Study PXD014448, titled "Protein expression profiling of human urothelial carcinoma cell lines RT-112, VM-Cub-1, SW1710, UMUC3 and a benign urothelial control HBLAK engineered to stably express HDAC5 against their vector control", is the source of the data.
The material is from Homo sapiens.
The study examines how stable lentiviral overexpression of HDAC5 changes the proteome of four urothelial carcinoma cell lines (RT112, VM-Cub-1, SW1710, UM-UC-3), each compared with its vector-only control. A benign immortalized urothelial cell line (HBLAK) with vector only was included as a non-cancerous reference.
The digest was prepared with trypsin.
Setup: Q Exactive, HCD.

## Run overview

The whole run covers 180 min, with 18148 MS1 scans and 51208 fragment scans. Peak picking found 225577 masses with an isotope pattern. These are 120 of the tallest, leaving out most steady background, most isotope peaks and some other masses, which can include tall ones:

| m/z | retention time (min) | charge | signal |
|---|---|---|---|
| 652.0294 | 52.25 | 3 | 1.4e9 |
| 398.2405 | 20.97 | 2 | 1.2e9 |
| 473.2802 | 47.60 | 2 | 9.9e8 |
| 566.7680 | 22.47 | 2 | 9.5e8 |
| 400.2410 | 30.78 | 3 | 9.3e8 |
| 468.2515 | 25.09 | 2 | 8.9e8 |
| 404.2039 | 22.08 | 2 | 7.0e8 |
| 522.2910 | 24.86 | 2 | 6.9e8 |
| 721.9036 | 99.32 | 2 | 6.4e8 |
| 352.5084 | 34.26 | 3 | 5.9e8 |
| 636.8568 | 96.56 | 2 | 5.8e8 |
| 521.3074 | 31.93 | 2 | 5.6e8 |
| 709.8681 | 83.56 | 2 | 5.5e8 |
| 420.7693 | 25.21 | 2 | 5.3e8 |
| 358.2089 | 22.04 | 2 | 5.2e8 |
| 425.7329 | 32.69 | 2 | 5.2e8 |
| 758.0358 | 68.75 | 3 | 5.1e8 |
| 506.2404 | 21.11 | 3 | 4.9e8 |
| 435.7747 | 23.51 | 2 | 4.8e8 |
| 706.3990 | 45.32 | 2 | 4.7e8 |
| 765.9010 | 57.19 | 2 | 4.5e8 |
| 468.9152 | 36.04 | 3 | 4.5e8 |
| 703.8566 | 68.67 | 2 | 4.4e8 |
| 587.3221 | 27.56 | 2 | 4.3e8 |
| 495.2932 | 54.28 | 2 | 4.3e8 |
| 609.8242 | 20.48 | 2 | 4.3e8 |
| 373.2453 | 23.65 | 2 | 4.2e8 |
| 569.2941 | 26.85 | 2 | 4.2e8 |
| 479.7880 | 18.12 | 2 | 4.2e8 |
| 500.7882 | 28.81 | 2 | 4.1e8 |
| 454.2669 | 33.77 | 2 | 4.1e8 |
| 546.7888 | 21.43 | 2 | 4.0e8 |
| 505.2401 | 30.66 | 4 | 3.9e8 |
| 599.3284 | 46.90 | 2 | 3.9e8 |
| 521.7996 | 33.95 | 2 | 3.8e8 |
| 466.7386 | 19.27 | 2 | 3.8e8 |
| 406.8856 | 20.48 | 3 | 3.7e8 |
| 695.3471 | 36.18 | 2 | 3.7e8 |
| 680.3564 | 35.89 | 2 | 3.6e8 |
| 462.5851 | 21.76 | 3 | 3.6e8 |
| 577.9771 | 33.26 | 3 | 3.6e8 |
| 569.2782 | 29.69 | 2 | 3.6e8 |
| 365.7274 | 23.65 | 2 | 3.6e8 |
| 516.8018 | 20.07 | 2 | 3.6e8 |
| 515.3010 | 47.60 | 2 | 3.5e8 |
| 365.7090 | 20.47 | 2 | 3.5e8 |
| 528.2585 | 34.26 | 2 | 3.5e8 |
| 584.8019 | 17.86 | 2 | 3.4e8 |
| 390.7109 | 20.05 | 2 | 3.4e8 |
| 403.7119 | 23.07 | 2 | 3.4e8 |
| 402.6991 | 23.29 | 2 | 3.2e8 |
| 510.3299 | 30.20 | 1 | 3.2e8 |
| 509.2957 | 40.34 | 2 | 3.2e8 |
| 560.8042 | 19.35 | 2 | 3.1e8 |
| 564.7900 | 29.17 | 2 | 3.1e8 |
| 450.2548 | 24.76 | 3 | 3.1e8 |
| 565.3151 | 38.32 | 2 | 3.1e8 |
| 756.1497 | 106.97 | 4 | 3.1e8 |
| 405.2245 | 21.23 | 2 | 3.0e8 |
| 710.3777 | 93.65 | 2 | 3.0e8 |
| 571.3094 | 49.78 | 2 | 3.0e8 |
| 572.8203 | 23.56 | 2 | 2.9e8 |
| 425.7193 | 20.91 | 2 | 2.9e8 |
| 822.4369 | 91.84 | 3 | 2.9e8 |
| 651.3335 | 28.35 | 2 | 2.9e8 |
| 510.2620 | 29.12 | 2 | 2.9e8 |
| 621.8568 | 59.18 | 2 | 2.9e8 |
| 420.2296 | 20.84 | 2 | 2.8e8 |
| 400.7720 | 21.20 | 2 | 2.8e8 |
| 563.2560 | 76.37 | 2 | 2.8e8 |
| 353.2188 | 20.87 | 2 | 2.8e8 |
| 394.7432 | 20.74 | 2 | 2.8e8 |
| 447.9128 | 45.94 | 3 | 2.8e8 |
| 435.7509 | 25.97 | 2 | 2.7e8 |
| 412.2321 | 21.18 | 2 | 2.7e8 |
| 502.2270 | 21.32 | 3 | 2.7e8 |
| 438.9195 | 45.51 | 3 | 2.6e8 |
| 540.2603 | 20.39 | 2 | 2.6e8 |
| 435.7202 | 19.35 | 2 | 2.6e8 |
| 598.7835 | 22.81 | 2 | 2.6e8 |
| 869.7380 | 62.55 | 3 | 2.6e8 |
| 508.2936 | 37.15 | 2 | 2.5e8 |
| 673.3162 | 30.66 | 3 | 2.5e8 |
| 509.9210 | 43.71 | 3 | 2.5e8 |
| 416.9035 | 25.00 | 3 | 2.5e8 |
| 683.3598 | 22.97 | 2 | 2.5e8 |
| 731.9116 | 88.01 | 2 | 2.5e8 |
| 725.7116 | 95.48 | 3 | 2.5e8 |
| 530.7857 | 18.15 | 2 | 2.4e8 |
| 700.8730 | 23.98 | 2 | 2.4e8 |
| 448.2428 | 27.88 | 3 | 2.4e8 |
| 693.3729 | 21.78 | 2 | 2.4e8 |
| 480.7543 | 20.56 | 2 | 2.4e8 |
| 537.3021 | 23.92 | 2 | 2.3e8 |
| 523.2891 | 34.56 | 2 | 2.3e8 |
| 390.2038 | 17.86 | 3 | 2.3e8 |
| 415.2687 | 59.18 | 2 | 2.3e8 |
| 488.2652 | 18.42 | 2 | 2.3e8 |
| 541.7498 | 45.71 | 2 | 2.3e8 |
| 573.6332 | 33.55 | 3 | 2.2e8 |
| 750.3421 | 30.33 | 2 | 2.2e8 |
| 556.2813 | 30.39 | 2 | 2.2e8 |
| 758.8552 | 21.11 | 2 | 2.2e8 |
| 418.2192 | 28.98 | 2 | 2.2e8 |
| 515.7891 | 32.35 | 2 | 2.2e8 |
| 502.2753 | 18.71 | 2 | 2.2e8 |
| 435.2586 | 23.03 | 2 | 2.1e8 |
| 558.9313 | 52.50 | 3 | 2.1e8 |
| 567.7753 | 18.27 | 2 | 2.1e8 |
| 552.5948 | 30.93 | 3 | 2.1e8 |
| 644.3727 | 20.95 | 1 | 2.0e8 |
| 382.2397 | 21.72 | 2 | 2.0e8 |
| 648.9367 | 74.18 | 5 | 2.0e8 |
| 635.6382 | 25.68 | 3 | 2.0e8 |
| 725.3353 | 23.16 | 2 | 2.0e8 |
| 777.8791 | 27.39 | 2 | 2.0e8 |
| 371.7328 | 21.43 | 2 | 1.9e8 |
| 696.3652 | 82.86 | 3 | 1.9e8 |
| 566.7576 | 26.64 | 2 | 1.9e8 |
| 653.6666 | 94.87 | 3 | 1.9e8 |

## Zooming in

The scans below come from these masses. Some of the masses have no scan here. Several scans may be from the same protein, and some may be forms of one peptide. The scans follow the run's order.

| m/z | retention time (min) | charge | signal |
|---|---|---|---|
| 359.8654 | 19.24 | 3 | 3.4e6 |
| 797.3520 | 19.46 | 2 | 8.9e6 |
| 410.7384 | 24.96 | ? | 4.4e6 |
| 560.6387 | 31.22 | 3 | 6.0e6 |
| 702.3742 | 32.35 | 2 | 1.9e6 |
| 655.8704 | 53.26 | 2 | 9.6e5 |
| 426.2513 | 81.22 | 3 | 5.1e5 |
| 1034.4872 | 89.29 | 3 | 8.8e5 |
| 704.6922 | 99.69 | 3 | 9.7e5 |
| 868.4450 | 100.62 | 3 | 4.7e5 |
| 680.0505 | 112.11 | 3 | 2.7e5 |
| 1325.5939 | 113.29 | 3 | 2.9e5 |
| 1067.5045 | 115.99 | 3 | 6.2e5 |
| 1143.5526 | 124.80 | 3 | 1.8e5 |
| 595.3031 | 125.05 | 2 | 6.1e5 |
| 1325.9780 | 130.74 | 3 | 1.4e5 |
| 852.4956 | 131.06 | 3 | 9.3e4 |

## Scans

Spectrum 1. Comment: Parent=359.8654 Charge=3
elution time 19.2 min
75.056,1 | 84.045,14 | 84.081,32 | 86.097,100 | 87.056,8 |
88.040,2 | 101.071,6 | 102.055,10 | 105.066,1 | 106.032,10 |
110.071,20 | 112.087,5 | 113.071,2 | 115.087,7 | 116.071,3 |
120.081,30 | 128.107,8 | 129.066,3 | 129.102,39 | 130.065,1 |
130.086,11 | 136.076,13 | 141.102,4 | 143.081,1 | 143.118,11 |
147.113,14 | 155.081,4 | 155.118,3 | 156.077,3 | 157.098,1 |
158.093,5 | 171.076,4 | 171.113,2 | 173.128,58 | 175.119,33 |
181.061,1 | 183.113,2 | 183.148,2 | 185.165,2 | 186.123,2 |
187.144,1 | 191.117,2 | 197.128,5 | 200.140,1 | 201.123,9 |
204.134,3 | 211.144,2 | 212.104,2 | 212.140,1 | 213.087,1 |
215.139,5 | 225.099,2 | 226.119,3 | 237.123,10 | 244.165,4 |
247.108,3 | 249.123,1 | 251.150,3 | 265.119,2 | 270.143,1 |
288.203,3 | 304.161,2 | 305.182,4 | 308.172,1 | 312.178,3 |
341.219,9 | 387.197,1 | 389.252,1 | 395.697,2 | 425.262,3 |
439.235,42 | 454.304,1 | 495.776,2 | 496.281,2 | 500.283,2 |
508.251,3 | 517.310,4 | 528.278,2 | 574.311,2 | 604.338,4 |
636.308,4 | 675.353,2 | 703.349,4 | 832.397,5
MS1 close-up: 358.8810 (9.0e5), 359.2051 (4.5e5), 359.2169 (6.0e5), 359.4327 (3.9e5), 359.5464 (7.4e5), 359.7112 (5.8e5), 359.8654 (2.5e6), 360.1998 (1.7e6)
Peptide call: KENRFVER (strong, 90%)
Source protein: Disintegrin and metalloproteinase domain-containing protein 22 (ADAM22, Q9P0K1)
What each peak is: 84.045 [Imm-E-H2O], 84.081 [Imm-K-NH3], 87.056 [Imm-N], 102.055 [Imm-E], 112.087 [Imm-R-NH3], 120.081 [Imm-F], 158.093 [y1-NH3+], 175.119 [y1+], 304.161 [y2+], 528.278 [b4+], 675.353 [b5+]

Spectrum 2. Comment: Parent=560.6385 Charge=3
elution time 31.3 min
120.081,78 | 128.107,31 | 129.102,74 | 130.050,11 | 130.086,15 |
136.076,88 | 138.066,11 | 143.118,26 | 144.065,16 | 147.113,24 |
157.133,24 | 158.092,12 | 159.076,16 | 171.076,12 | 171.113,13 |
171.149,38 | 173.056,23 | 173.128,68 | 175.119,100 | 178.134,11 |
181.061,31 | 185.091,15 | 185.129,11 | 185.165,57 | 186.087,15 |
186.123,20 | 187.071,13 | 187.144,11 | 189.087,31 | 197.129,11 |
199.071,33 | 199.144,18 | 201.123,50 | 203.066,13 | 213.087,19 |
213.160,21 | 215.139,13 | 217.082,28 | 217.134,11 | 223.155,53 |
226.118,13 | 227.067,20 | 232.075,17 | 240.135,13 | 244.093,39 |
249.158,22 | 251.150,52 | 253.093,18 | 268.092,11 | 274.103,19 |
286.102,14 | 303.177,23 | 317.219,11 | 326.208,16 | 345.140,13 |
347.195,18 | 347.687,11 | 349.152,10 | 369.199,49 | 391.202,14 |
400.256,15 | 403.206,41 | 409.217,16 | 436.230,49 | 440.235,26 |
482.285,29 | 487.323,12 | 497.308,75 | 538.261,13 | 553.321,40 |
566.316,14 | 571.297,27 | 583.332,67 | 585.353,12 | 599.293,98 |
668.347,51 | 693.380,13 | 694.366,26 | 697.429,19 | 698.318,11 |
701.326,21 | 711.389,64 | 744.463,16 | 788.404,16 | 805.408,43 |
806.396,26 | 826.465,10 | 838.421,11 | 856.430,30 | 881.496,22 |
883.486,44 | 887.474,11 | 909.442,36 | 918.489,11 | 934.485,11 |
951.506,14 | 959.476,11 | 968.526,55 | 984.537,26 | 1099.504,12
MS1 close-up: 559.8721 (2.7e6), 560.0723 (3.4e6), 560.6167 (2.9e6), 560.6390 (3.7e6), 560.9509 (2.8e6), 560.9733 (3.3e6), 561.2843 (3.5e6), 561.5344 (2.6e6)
Peptide call: HIANYISGIQTIGHR (very strong, 99%)
Source protein: Splicing factor 3B subunit 3 (SF3B3, Q15393)
What each peak is: 136.076 [Imm-Y], 158.092 [y1-NH3+], 175.119 [y1+], 223.155 [a2+], 251.150 [b2+], 347.195 [y6-H2O++], 347.687 [b6-H2O++], 349.152 [int(ANY)], 369.199 [y3+], 391.202 [b7-H2O++], 409.217 [int(TIGH)], 436.230 [b4+], 482.285 [y4+], 571.297 [a5+], 583.332 [y5+], 599.293 [b5+], 693.380 [y6-H2O+], 694.366 [b6-H2O+], 711.389 [y6+], 838.421 [b8-H2O+], 856.430 [b8+], 881.496 [y8+], 951.506 [b9-H2O+], 968.526 [y9+]

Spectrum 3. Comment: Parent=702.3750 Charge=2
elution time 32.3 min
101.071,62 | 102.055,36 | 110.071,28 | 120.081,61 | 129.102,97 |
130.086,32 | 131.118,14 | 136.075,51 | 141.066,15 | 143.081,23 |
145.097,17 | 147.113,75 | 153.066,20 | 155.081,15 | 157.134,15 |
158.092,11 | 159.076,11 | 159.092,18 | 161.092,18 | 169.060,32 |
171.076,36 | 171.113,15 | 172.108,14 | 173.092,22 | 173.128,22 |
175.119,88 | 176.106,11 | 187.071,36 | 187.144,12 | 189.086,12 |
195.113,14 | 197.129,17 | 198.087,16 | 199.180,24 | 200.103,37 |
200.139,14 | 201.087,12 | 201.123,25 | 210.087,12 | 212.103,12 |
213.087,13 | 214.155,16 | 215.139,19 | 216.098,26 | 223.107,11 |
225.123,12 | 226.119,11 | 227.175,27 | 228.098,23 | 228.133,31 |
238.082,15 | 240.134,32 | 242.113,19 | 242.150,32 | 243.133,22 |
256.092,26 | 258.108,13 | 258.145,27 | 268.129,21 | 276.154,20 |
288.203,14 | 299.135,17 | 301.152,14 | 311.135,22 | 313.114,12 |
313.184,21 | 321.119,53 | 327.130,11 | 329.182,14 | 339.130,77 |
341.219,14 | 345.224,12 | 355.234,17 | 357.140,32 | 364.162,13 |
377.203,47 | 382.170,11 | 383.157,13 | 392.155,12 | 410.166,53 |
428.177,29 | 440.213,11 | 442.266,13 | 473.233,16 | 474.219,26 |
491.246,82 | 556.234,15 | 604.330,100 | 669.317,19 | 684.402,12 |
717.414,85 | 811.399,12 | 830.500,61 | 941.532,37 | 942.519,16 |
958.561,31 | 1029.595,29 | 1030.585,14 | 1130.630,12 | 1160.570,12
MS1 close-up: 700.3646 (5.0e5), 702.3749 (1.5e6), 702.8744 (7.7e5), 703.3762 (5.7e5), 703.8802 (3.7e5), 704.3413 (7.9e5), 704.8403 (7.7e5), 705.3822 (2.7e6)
Peptide call: EGSTAQLIINTEK (very strong, 99%)
Source protein: AP-3 complex subunit beta-1 (AP3B1, O00203)
What each peak is: 101.071 [Imm-Q], 102.055 [a1+], 129.102 [y1-H2O+], 130.086 [y1-NH3+], 147.113 [y1+], 159.076 [a2+], 169.060 [b2-H2O+], 187.071 [b2+], 256.092 [b3-H2O+], 258.145 [y2-H2O+], 276.154 [y2+], 301.152 [int(TAQ)], 313.184 [int(AQL)], 329.182 [int(INT)], 341.219 [int(IIN)], 355.234 [int(QLI)], 357.140 [b4-H2O+], 377.203 [y3+], 428.177 [b5-H2O+], 442.266 [int(IINT)], 473.233 [y4-H2O+], 474.219 [y4-NH3+], 491.246 [y4+], 556.234 [b6-H2O+], 604.330 [y5+], 669.317 [b7-H2O+], 717.414 [y6+], 830.500 [y7+], 941.532 [y8-NH3+], 958.561 [y8+], 1029.595 [y9+]

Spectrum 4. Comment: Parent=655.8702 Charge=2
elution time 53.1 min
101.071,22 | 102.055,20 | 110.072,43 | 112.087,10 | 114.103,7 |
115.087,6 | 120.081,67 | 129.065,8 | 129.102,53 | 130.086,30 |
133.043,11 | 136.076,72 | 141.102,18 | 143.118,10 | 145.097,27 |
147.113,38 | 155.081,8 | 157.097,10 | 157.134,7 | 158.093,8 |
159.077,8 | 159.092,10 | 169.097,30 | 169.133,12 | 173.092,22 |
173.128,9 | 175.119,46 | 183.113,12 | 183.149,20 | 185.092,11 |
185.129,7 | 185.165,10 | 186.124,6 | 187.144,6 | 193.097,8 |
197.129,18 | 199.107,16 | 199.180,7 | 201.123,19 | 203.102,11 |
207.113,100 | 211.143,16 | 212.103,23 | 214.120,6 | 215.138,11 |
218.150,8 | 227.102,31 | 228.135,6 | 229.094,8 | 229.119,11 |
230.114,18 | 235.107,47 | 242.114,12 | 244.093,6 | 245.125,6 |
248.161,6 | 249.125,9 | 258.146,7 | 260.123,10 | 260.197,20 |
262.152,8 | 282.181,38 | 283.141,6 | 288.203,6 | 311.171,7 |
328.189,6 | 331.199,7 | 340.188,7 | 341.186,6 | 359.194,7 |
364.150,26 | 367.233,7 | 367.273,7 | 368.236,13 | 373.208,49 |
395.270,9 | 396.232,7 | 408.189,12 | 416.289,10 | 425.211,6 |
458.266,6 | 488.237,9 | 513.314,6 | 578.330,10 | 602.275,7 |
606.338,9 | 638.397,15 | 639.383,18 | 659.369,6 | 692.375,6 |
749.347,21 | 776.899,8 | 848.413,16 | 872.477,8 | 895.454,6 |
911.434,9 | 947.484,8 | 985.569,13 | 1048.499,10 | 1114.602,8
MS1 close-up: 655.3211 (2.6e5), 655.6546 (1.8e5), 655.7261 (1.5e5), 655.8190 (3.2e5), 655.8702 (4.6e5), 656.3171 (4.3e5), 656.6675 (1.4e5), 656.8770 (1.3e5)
Peptide call: VPELNVQN(+0.98)GVLK (strong, 85%)
Source protein: Splicing factor 3B subunit 1 (SF3B1, O75533)
What each peak is: 101.071 [Imm-Q], 102.055 [Imm-E], 129.102 [y1-H2O+], 130.086 [y1-NH3+], 147.113 [y1+], 169.133 [a2+], 197.129 [b2+], 260.197 [y2+], 416.289 [y4+], 606.338 [y11++], 659.369 [y6+], 872.477 [y8+], 895.454 [b8+], 985.569 [y9+], 1114.602 [y10+]

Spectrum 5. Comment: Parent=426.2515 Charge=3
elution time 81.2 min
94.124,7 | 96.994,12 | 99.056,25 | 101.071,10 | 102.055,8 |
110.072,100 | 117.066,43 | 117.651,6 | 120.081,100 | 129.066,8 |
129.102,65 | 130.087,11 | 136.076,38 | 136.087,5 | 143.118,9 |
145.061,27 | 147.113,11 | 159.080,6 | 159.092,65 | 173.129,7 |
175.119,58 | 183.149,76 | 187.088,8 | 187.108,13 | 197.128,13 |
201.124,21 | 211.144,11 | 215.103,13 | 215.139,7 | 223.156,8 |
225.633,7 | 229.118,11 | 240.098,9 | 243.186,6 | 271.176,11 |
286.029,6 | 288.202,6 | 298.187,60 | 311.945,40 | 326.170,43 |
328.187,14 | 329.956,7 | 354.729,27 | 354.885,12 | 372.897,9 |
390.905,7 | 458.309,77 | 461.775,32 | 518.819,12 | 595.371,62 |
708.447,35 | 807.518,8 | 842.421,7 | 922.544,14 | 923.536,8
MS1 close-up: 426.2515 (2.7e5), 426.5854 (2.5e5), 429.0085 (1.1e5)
Peptide call: GSPIDVLHGLIR (very strong, 99%)
Source protein: Isoform 3 of Protein Wiz (WIZ, O95785-3)
What each peak is: 110.072 [Imm-H], 117.066 [a2+], 145.061 [b2+], 175.119 [y1+], 183.149 [int(PI-CO)], 187.108 [int(DV-CO)], 201.124 [int(ID-CO)], 211.144 [int(PI)], 215.103 [int(DV)], 229.118 [int(ID)], 271.176 [y2-NH3+], 288.202 [y2+], 298.187 [y5++], 326.170 [int(PID)], 328.187 [int(IDV)], 354.729 [y6++], 458.309 [y4+], 461.775 [y8++], 595.371 [y5+], 708.447 [y6+], 807.518 [y7+], 922.544 [y8+]

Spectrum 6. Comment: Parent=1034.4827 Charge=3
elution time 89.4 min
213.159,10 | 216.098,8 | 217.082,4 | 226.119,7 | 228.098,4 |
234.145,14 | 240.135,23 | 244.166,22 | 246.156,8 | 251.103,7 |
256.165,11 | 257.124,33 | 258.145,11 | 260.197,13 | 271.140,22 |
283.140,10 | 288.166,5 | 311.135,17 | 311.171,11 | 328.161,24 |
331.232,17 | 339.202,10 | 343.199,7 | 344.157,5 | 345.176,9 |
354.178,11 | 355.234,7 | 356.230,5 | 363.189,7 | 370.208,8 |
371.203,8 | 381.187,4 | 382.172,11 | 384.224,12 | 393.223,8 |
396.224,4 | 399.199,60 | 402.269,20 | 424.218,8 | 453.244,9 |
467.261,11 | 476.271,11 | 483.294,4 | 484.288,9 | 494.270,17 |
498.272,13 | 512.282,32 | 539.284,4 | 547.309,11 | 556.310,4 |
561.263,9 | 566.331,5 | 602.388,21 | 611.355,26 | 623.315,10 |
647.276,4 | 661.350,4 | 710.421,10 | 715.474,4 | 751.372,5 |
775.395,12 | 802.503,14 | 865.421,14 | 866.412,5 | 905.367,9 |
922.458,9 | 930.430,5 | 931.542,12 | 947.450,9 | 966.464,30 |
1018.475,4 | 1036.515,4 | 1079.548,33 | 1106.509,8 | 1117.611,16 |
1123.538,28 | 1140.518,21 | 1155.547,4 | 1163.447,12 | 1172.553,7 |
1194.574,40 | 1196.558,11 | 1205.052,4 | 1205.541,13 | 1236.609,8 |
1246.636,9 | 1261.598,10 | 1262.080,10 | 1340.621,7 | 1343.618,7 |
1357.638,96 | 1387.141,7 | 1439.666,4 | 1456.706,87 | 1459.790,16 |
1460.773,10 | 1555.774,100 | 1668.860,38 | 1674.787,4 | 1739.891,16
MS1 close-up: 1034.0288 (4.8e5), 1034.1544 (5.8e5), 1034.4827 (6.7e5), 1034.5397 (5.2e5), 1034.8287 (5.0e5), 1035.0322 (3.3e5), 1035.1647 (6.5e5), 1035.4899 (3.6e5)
Peptide call: GLSASYLEPDRYDEEEEGEESISLAAIK at M+1 (very weak, 25%) / GLSASYLEPDR(+0.98)YDEEEEGEESISLAAIK (very weak, 5%)
Source protein: RNA polymerase-associated protein LEO1 (LEO1, Q8WVC0), if the peptide is right
What each peak is for the leading candidate: 240.135 [b3-H2O+], 258.145 [b3+], 260.197 [y2+], 311.171 [b4-H2O+], 331.232 [y3+], 402.269 [y4+], 561.263 [b6-H2O+], 602.388 [y6+], 715.474 [y7+], 802.503 [y8+], 931.542 [y9+], 947.450 [y17-H2O++], 1117.611 [y11+], 1140.518 [y20++], 1172.553 [b11-NH3+], 1205.052 [y21++], 1246.636 [y12+], 1261.598 [y22++]

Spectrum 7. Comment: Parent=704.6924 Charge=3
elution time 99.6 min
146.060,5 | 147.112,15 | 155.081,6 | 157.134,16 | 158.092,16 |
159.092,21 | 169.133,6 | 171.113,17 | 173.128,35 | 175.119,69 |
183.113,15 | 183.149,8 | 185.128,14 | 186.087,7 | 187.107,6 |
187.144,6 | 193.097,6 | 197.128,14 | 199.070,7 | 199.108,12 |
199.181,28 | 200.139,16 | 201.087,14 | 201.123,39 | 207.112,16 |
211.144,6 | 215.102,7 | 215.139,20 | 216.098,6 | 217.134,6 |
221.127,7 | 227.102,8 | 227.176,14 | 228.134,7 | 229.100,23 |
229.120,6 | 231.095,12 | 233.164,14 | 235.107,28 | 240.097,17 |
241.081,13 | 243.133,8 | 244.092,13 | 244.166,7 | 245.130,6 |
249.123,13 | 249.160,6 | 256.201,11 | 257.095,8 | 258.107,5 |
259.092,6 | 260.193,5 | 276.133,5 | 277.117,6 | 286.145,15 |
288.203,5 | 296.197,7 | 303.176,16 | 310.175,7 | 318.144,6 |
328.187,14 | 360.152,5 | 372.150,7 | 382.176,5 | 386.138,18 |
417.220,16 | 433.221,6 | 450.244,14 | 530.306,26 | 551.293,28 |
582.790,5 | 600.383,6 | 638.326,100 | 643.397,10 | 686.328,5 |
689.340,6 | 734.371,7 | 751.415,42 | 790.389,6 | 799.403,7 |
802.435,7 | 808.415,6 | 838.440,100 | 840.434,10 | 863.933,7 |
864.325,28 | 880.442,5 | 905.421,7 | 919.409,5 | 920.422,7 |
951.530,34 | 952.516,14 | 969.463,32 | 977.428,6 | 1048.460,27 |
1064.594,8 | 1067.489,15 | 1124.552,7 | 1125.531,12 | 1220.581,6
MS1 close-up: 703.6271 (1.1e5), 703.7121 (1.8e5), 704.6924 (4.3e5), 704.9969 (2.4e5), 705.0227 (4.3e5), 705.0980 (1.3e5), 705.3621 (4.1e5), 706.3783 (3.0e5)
Peptide call: YAEEQQDLALLSISTFQR (very strong, 99%)
Source protein: AP-3 complex subunit beta-1 (AP3B1, O00203) (or a close relative)
What each peak is: 158.092 [y1-NH3+], 175.119 [y1+], 207.112 [a2+], 235.107 [b2+], 303.176 [y2+], 372.150 [int(QQD)], 433.221 [y3-NH3+], 450.244 [y3+], 551.293 [y4+], 638.326 [y5+], 734.371 [y6-NH3+], 751.415 [y6+], 838.440 [y7+], 864.325 [b7+], 951.530 [y8+], 977.428 [b8+], 1048.460 [b9+], 1064.594 [y9+]

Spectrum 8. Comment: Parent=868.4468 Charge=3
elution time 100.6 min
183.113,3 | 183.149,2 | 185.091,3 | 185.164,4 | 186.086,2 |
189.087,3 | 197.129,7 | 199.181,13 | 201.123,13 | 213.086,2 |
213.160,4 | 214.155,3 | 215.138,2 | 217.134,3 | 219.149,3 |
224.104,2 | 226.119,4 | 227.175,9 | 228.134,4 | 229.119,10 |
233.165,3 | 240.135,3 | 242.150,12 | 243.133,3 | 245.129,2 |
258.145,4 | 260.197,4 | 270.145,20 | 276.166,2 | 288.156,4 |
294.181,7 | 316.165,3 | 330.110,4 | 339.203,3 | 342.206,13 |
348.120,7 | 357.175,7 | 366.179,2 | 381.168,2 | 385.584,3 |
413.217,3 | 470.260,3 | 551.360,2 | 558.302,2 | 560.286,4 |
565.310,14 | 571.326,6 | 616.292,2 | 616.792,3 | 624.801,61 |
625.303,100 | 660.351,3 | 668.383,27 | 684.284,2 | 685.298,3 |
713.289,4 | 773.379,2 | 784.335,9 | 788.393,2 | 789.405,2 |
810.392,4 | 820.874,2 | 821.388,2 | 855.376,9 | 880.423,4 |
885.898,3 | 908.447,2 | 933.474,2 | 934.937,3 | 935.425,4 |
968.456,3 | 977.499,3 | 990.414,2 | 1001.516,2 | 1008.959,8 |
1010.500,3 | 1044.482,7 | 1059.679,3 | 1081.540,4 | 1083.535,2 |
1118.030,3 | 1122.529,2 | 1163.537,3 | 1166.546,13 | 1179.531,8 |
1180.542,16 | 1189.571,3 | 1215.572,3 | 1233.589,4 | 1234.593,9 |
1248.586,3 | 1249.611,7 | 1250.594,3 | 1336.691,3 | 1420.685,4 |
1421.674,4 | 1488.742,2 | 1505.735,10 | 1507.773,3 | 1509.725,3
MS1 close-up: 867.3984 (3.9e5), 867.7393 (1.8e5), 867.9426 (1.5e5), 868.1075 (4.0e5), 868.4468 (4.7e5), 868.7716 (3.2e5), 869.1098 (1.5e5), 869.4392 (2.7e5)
Peptide call: ILDLQLEDNKWAC(+57.02)NC(+57.02)DLLQLK at M+1 (weak, 50%)
Source protein: SLIT and NTRK-like protein 6 (SLITRK6, Q9H5Y7), if the peptide is right
What each peak is: 199.181 [a2+], 227.175 [b2+], 260.197 [y2+], 342.206 [b3+], 880.423 [y14-H2O++], 1010.500 [y16++], 1122.529 [y18-NH3++], 1163.537 [y9+], 1234.593 [y10+], 1420.685 [y11+]

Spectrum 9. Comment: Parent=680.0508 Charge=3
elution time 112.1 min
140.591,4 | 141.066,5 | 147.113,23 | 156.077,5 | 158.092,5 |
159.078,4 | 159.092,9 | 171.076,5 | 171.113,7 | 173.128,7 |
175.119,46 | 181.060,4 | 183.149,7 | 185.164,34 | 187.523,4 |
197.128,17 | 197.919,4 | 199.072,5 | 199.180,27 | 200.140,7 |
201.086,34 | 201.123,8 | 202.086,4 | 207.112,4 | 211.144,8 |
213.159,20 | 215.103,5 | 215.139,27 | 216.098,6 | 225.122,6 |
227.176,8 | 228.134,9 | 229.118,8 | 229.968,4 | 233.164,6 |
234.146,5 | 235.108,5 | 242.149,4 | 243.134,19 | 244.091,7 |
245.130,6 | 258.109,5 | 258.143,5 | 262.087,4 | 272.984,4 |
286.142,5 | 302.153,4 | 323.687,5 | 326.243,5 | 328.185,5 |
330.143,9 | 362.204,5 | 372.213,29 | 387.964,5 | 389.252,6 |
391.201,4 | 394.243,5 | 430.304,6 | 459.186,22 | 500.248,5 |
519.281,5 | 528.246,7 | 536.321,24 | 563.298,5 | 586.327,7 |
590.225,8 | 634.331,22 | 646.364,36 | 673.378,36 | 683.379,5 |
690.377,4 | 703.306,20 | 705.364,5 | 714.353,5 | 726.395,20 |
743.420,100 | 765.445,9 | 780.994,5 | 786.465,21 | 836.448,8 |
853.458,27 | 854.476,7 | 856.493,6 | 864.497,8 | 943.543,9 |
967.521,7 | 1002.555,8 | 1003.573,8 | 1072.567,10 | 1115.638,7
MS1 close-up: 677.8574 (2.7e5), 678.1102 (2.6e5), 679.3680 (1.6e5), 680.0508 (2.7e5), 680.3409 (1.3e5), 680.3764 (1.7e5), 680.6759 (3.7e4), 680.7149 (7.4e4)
Peptide call: VLILNDNAIESLPPNIFR (strong, 90%)
Source protein: SLIT and NTRK-like protein 6 (SLITRK6, Q9H5Y7)
What each peak is: 158.092 [y1-NH3+], 175.119 [y1+], 185.164 [a2+], 213.159 [b2+], 323.687 [y5++], 326.243 [b3+], 372.213 [y6++], 646.364 [y5+], 726.395 [y6-NH3+], 743.420 [y6+], 836.448 [b8-NH3+], 856.493 [y7+], 943.543 [y8+], 1072.567 [y9+]
Another precursor seems to contribute: NM(+15.99)AEQIIQEIYSQIQSK, 3+, precursor 680.34. Ions: 147.113 [y1+], 234.146 [y2+], 262.087 [b2+], 362.204 [y3+], 590.225 [b5+], 690.377 [y6+], 703.306 [b6+]

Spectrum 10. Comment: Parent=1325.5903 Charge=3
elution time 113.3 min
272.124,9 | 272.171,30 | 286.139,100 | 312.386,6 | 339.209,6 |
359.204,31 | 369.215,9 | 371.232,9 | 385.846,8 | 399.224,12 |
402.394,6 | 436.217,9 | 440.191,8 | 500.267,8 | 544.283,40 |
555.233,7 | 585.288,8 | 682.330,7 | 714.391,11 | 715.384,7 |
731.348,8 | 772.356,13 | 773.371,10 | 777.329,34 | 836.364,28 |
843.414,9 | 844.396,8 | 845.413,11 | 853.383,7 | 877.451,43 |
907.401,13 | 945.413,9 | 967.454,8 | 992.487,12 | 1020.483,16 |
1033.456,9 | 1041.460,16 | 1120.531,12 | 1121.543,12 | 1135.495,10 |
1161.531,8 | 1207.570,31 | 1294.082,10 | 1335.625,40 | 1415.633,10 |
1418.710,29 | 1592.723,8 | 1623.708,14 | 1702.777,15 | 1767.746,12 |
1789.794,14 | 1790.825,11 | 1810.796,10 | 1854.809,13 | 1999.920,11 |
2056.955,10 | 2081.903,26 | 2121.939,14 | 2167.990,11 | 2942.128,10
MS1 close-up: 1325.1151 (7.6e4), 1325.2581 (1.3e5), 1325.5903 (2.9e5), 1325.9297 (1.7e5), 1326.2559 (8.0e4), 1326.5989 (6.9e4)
Peptide call: DLQSEFGITGDPQPSSFSPSSWC(+57.02)Q(+0.98)GASQDYGLGGASPR (very weak, 30%) / DLQSEFGITGDPQPSSFSPSSWC(+57.02)QGASQDYGLGGASPR at M+1 (very weak, 20%)
Source protein: 182 kDa tankyrase-1-binding protein (TNKS1BP1, Q9C0C2), if the peptide is right
What each peak is for the leading candidate: 272.124 [int(PSS)], 272.171 [y2+], 359.204 [y3+], 544.283 [y6+], 555.233 [b5-H2O+], 714.391 [y8+], 777.329 [b7+], 877.451 [y9+], 992.487 [y10+], 1041.460 [y20++], 1120.531 [y11+], 1121.543 [y11+ isotope], 1207.570 [y12+], 1294.082 [y25++], 1335.625 [y14+], 1789.794 [b17-NH3+], 1810.796 [y17+], 2081.903 [y20+]

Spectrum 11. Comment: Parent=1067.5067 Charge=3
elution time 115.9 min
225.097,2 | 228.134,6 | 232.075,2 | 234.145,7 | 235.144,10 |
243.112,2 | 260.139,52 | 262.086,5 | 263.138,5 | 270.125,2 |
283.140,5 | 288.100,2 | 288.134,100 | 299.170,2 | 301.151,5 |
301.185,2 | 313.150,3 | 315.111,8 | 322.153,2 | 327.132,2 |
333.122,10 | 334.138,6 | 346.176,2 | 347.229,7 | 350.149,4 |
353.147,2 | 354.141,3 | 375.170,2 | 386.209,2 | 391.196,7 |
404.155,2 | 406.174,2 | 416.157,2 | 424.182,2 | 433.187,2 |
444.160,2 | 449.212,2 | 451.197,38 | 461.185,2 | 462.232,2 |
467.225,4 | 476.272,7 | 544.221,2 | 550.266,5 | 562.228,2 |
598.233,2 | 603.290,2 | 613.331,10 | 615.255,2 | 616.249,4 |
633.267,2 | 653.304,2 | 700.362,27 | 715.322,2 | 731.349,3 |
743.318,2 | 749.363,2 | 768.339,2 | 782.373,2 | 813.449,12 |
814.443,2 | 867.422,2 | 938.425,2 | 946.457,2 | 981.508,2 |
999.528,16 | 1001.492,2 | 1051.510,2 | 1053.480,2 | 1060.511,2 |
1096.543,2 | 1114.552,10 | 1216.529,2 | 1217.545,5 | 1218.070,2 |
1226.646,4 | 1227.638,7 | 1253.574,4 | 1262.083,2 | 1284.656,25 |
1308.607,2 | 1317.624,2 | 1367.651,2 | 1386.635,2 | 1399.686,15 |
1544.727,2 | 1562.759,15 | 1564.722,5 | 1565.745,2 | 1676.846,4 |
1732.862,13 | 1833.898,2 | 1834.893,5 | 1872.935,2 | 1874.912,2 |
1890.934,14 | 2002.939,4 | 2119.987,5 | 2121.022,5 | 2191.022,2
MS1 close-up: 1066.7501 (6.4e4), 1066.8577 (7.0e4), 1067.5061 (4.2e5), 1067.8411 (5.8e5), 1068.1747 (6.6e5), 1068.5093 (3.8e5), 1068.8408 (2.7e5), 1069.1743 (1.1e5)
Peptide call: TWYVQATC(+57.02)ATQGTGLYDGLDWLSHELSK (very strong, 99%)
Source protein: ADP-ribosylation factor 5 (ARF5, P84085)
What each peak is: 225.097 [int(SH)], 228.134 [int(VQ)], 232.075 [int(C(+57.02)A)], 234.145 [y2+], 235.144 [int(YV-CO)], 260.139 [a2+], 262.086 [int(TC(+57.02))], 263.138 [int(YV)], 270.125 [b2-H2O+], 283.140 [int(QAT-H2O)], 288.134 [b2+], 299.170 [int(VQA)], 301.151 [int(QAT)], 315.111 [int(ATC(+57.02)-H2O)], 322.153 [int(WY-CO)], 333.122 [int(ATC(+57.02))], 347.229 [y3+], 350.149 [int(WY)], 354.141 [int(SHE)], 391.196 [int(YVQ)], 433.187 [b3-H2O+], 451.197 [b3+], 461.185 [int(QATC(+57.02))], 462.232 [int(YVQA)], 467.225 [int(LSHE)], 476.272 [y4+], 550.266 [b4+], 613.331 [y5+], 700.362 [y6+], 731.349 [b6-H2O+], 749.363 [b6+], 813.449 [y7+], 981.508 [y8-H2O+], 999.528 [y8+], 1001.492 [y18-NH3++], 1051.510 [y19-H2O++], 1060.511 [y19++], 1096.543 [y9-H2O+], 1114.552 [y9+], 1218.070 [y22-NH3++], 1227.638 [y10+], 1253.574 [y23-NH3++], 1262.083 [y23++], 1284.656 [y11+], 1317.624 [y24-NH3++], 1399.686 [y12+], 1544.727 [y13-H2O+], 1562.759 [y13+], 1732.862 [y15+], 1833.898 [y16+], 1890.934 [y17+]

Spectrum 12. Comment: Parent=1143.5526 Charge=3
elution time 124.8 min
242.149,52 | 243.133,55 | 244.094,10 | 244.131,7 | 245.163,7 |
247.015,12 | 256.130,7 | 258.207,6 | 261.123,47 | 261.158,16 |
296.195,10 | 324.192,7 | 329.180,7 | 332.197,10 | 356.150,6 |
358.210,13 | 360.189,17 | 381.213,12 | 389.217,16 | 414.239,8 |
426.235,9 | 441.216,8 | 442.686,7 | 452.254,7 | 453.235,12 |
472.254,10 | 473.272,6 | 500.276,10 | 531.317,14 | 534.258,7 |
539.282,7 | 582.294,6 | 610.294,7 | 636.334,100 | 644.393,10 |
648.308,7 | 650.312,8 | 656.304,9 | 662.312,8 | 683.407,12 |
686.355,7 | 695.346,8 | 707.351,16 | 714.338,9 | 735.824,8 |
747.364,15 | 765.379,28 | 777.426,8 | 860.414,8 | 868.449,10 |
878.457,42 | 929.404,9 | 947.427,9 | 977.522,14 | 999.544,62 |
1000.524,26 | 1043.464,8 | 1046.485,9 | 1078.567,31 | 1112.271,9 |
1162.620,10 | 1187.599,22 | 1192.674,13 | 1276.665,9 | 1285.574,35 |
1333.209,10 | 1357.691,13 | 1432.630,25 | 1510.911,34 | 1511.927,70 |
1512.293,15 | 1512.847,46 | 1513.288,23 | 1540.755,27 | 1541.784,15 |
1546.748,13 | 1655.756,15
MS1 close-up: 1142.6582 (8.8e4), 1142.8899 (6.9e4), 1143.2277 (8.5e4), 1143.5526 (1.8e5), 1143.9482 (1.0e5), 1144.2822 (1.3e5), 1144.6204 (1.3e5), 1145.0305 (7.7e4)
Peptide call: EDTFHGLENLEFLQADNN(+0.98)FITVIEPSAFSK at M+2 (weak, 40%) / EDTFHGLENLEFLQADN(+0.98)NFITVIEPSAFSK at M+2 (very weak, 35%) / EDTFHGLENLEFLQADNNFITVIEPSAFSK at M+3 (very weak, 10%) / EDTFHGLENLEFLQ(+0.98)ADNNFITVIEPSAFSK at M+2 (very weak, 5%)
Source protein: SLIT and NTRK-like protein 6 (SLITRK6, Q9H5Y7)
What each peak is for the leading candidate: 256.130 [int(PSA)], 381.213 [y3+], 389.217 [int(FLQ)], 452.254 [y4+], 539.282 [y5+], 636.334 [y6+], 747.364 [y7-H2O+], 765.379 [y7+], 878.457 [y8+], 929.404 [b8+], 977.522 [y9+], 1078.567 [y10+], 1285.574 [b11+], 1432.630 [b12+], 1655.756 [b14-H2O+]

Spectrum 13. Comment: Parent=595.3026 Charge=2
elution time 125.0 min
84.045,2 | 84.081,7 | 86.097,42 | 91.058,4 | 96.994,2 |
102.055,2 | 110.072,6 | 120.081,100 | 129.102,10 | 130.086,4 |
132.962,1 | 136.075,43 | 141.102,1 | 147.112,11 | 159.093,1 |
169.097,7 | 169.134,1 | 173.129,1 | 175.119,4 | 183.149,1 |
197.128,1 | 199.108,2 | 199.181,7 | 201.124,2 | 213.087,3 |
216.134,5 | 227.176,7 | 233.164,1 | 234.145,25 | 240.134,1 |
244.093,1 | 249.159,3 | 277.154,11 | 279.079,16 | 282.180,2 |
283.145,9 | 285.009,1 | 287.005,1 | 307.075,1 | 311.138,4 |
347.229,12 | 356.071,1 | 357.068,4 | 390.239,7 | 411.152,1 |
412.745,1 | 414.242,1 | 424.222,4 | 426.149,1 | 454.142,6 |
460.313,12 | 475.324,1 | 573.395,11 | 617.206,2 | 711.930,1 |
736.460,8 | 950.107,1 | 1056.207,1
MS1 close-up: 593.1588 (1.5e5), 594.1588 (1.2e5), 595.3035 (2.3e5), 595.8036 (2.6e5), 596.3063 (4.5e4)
Peptide call: C(+39.99)YFYLLISK (moderate, 75%)
Source protein: BRCA2 and CDKN1A-interacting protein (BCCIP, Q9P287), if the peptide is right
What each peak is: 84.081 [Imm-K-NH3], 86.097 [Imm-L/I], 120.081 [Imm-F], 129.102 [y1-H2O+], 130.086 [y1-NH3+], 136.075 [Imm-Y], 147.112 [y1+], 173.129 [int(IS-CO)], 199.181 [int(LL-CO)], 201.124 [int(IS)], 216.134 [y2-H2O+], 227.176 [int(LL)], 234.145 [y2+], 249.159 [int(YL-CO)], 277.154 [int(YL)], 279.079 [a2+], 283.145 [int(YF-CO)], 307.075 [b2+], 311.138 [int(YF)], 347.229 [y3+], 390.239 [int(YLL)], 424.222 [int(FYL)], 426.149 [a3+], 454.142 [b3+], 460.313 [y4+], 573.395 [y5+], 617.206 [b4+], 736.460 [y6+]

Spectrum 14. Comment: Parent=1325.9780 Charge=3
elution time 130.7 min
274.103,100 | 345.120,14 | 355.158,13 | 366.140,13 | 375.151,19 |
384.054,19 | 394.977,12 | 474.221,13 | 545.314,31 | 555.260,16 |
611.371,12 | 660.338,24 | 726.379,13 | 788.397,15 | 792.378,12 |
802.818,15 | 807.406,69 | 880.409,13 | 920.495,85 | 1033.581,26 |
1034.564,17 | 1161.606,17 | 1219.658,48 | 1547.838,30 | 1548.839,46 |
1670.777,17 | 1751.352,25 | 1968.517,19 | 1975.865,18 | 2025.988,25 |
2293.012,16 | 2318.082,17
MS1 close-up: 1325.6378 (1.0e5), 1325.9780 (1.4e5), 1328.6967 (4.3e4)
Peptide call: SGEVTPSC(+57.02)PLLC(+57.02)ELLYESEFDSQLWIIFDQNKR at M+2 (strong, 90%)
Source protein: Tripeptidyl-peptidase 2 (TPP2, P29144)
What each peak is: 274.103 [b3+], 345.120 [int(PSC(+57.02))], 355.158 [b4-H2O+], 474.221 [b5+], 545.314 [y4+], 555.260 [int(PSC(+57.02)PL)], 660.338 [y5+], 726.379 [int(PLLC(+57.02)EL)], 807.406 [y6+], 920.495 [y7+], 1033.581 [y8+], 1219.658 [y9+], 1547.838 [y12+], 1548.839 [y12+ isotope], 2025.988 [y16+], 2318.082 [y18+]

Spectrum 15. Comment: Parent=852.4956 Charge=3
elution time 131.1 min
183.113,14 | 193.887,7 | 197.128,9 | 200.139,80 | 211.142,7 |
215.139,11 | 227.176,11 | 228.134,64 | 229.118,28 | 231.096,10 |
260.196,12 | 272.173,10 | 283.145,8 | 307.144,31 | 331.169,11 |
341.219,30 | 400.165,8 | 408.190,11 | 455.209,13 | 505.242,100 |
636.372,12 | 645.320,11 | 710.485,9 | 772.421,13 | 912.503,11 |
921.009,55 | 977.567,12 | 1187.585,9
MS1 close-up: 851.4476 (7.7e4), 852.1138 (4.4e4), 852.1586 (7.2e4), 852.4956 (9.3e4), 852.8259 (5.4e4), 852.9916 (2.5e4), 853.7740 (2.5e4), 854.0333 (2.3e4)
Peptide call: NIILMSLLHLGALYGITLIPTC(+57.02)K at M+1 (weak, 60%)
Source protein: Stearoyl-CoA desaturase (SCD, O00767), if the peptide is right
What each peak is: 197.128 [int(IT-H2O)], 200.139 [a2+], 211.142 [int(IP)], 215.139 [int(IT)], 227.176 [int(II)], 228.134 [b2+], 307.144 [y2+], 341.219 [b3+], 408.190 [y3+], 505.242 [y4+]

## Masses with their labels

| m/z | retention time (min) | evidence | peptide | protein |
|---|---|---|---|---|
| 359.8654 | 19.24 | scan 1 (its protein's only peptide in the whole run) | KENRFVER | ADAM22 (rests on one peptide) |
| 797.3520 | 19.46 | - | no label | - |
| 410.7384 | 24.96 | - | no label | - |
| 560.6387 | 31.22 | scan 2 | HIANYISGIQTIGHR | SF3B3 |
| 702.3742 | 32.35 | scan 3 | EGSTAQLIINTEK | AP3B1 |
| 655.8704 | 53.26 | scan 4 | VPELNVQN(+0.98)GVLK | SF3B1 |
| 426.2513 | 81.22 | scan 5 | GSPIDVLHGLIR | WIZ |
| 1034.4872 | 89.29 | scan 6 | GLSASYLEPDRYDEEEEGEESISLAAIK at M+1 (only a guess) | LEO1, if the peptide is right |
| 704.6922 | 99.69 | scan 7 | YAEEQQDLALLSISTFQR | AP3B1 (or a close relative) |
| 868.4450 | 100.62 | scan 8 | ILDLQLEDNKWAC(+57.02)NC(+57.02)DLLQLK at M+1 (uncertain) | SLITRK6, if the peptide is right |
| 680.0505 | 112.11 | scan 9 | VLILNDNAIESLPPNIFR | SLITRK6 |
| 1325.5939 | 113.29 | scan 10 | DLQSEFGITGDPQPSSFSPSSWC(+57.02)Q(+0.98)GASQDYGLGGASPR (only a guess) | TNKS1BP1, if the peptide is right |
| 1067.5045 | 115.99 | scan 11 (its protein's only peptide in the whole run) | TWYVQATC(+57.02)ATQGTGLYDGLDWLSHELSK | ARF5 (rests on one peptide) |
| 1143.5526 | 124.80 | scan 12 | EDTFHGLENLEFLQADNN(+0.98)FITVIEPSAFSK at M+2 (uncertain) | SLITRK6 |
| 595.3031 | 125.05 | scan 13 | C(+39.99)YFYLLISK (uncertain) | BCCIP, if the peptide is right |
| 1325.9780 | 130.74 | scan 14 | SGEVTPSC(+57.02)PLLC(+57.02)ELLYESEFDSQLWIIFDQNKR at M+2 | TPP2 |
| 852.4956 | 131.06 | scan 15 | NIILMSLLHLGALYGITLIPTC(+57.02)K at M+1 (uncertain) | SCD, if the peptide is right |

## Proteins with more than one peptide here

- Scans 3 and 7: 2 peptides of AP-3 complex subunit beta-1 (AP3B1, O00203). These scans cover residues 105-122 and 1064-1076 of its 1094 residues. 1 of the peptides could also come from a close relative.
- Scans 9 and 12: 2 peptides of SLIT and NTRK-like protein 6 (SLITRK6, Q9H5Y7). These scans cover residues 129-158 and 164-181 of its 841 residues. Scan 8 may belong here too.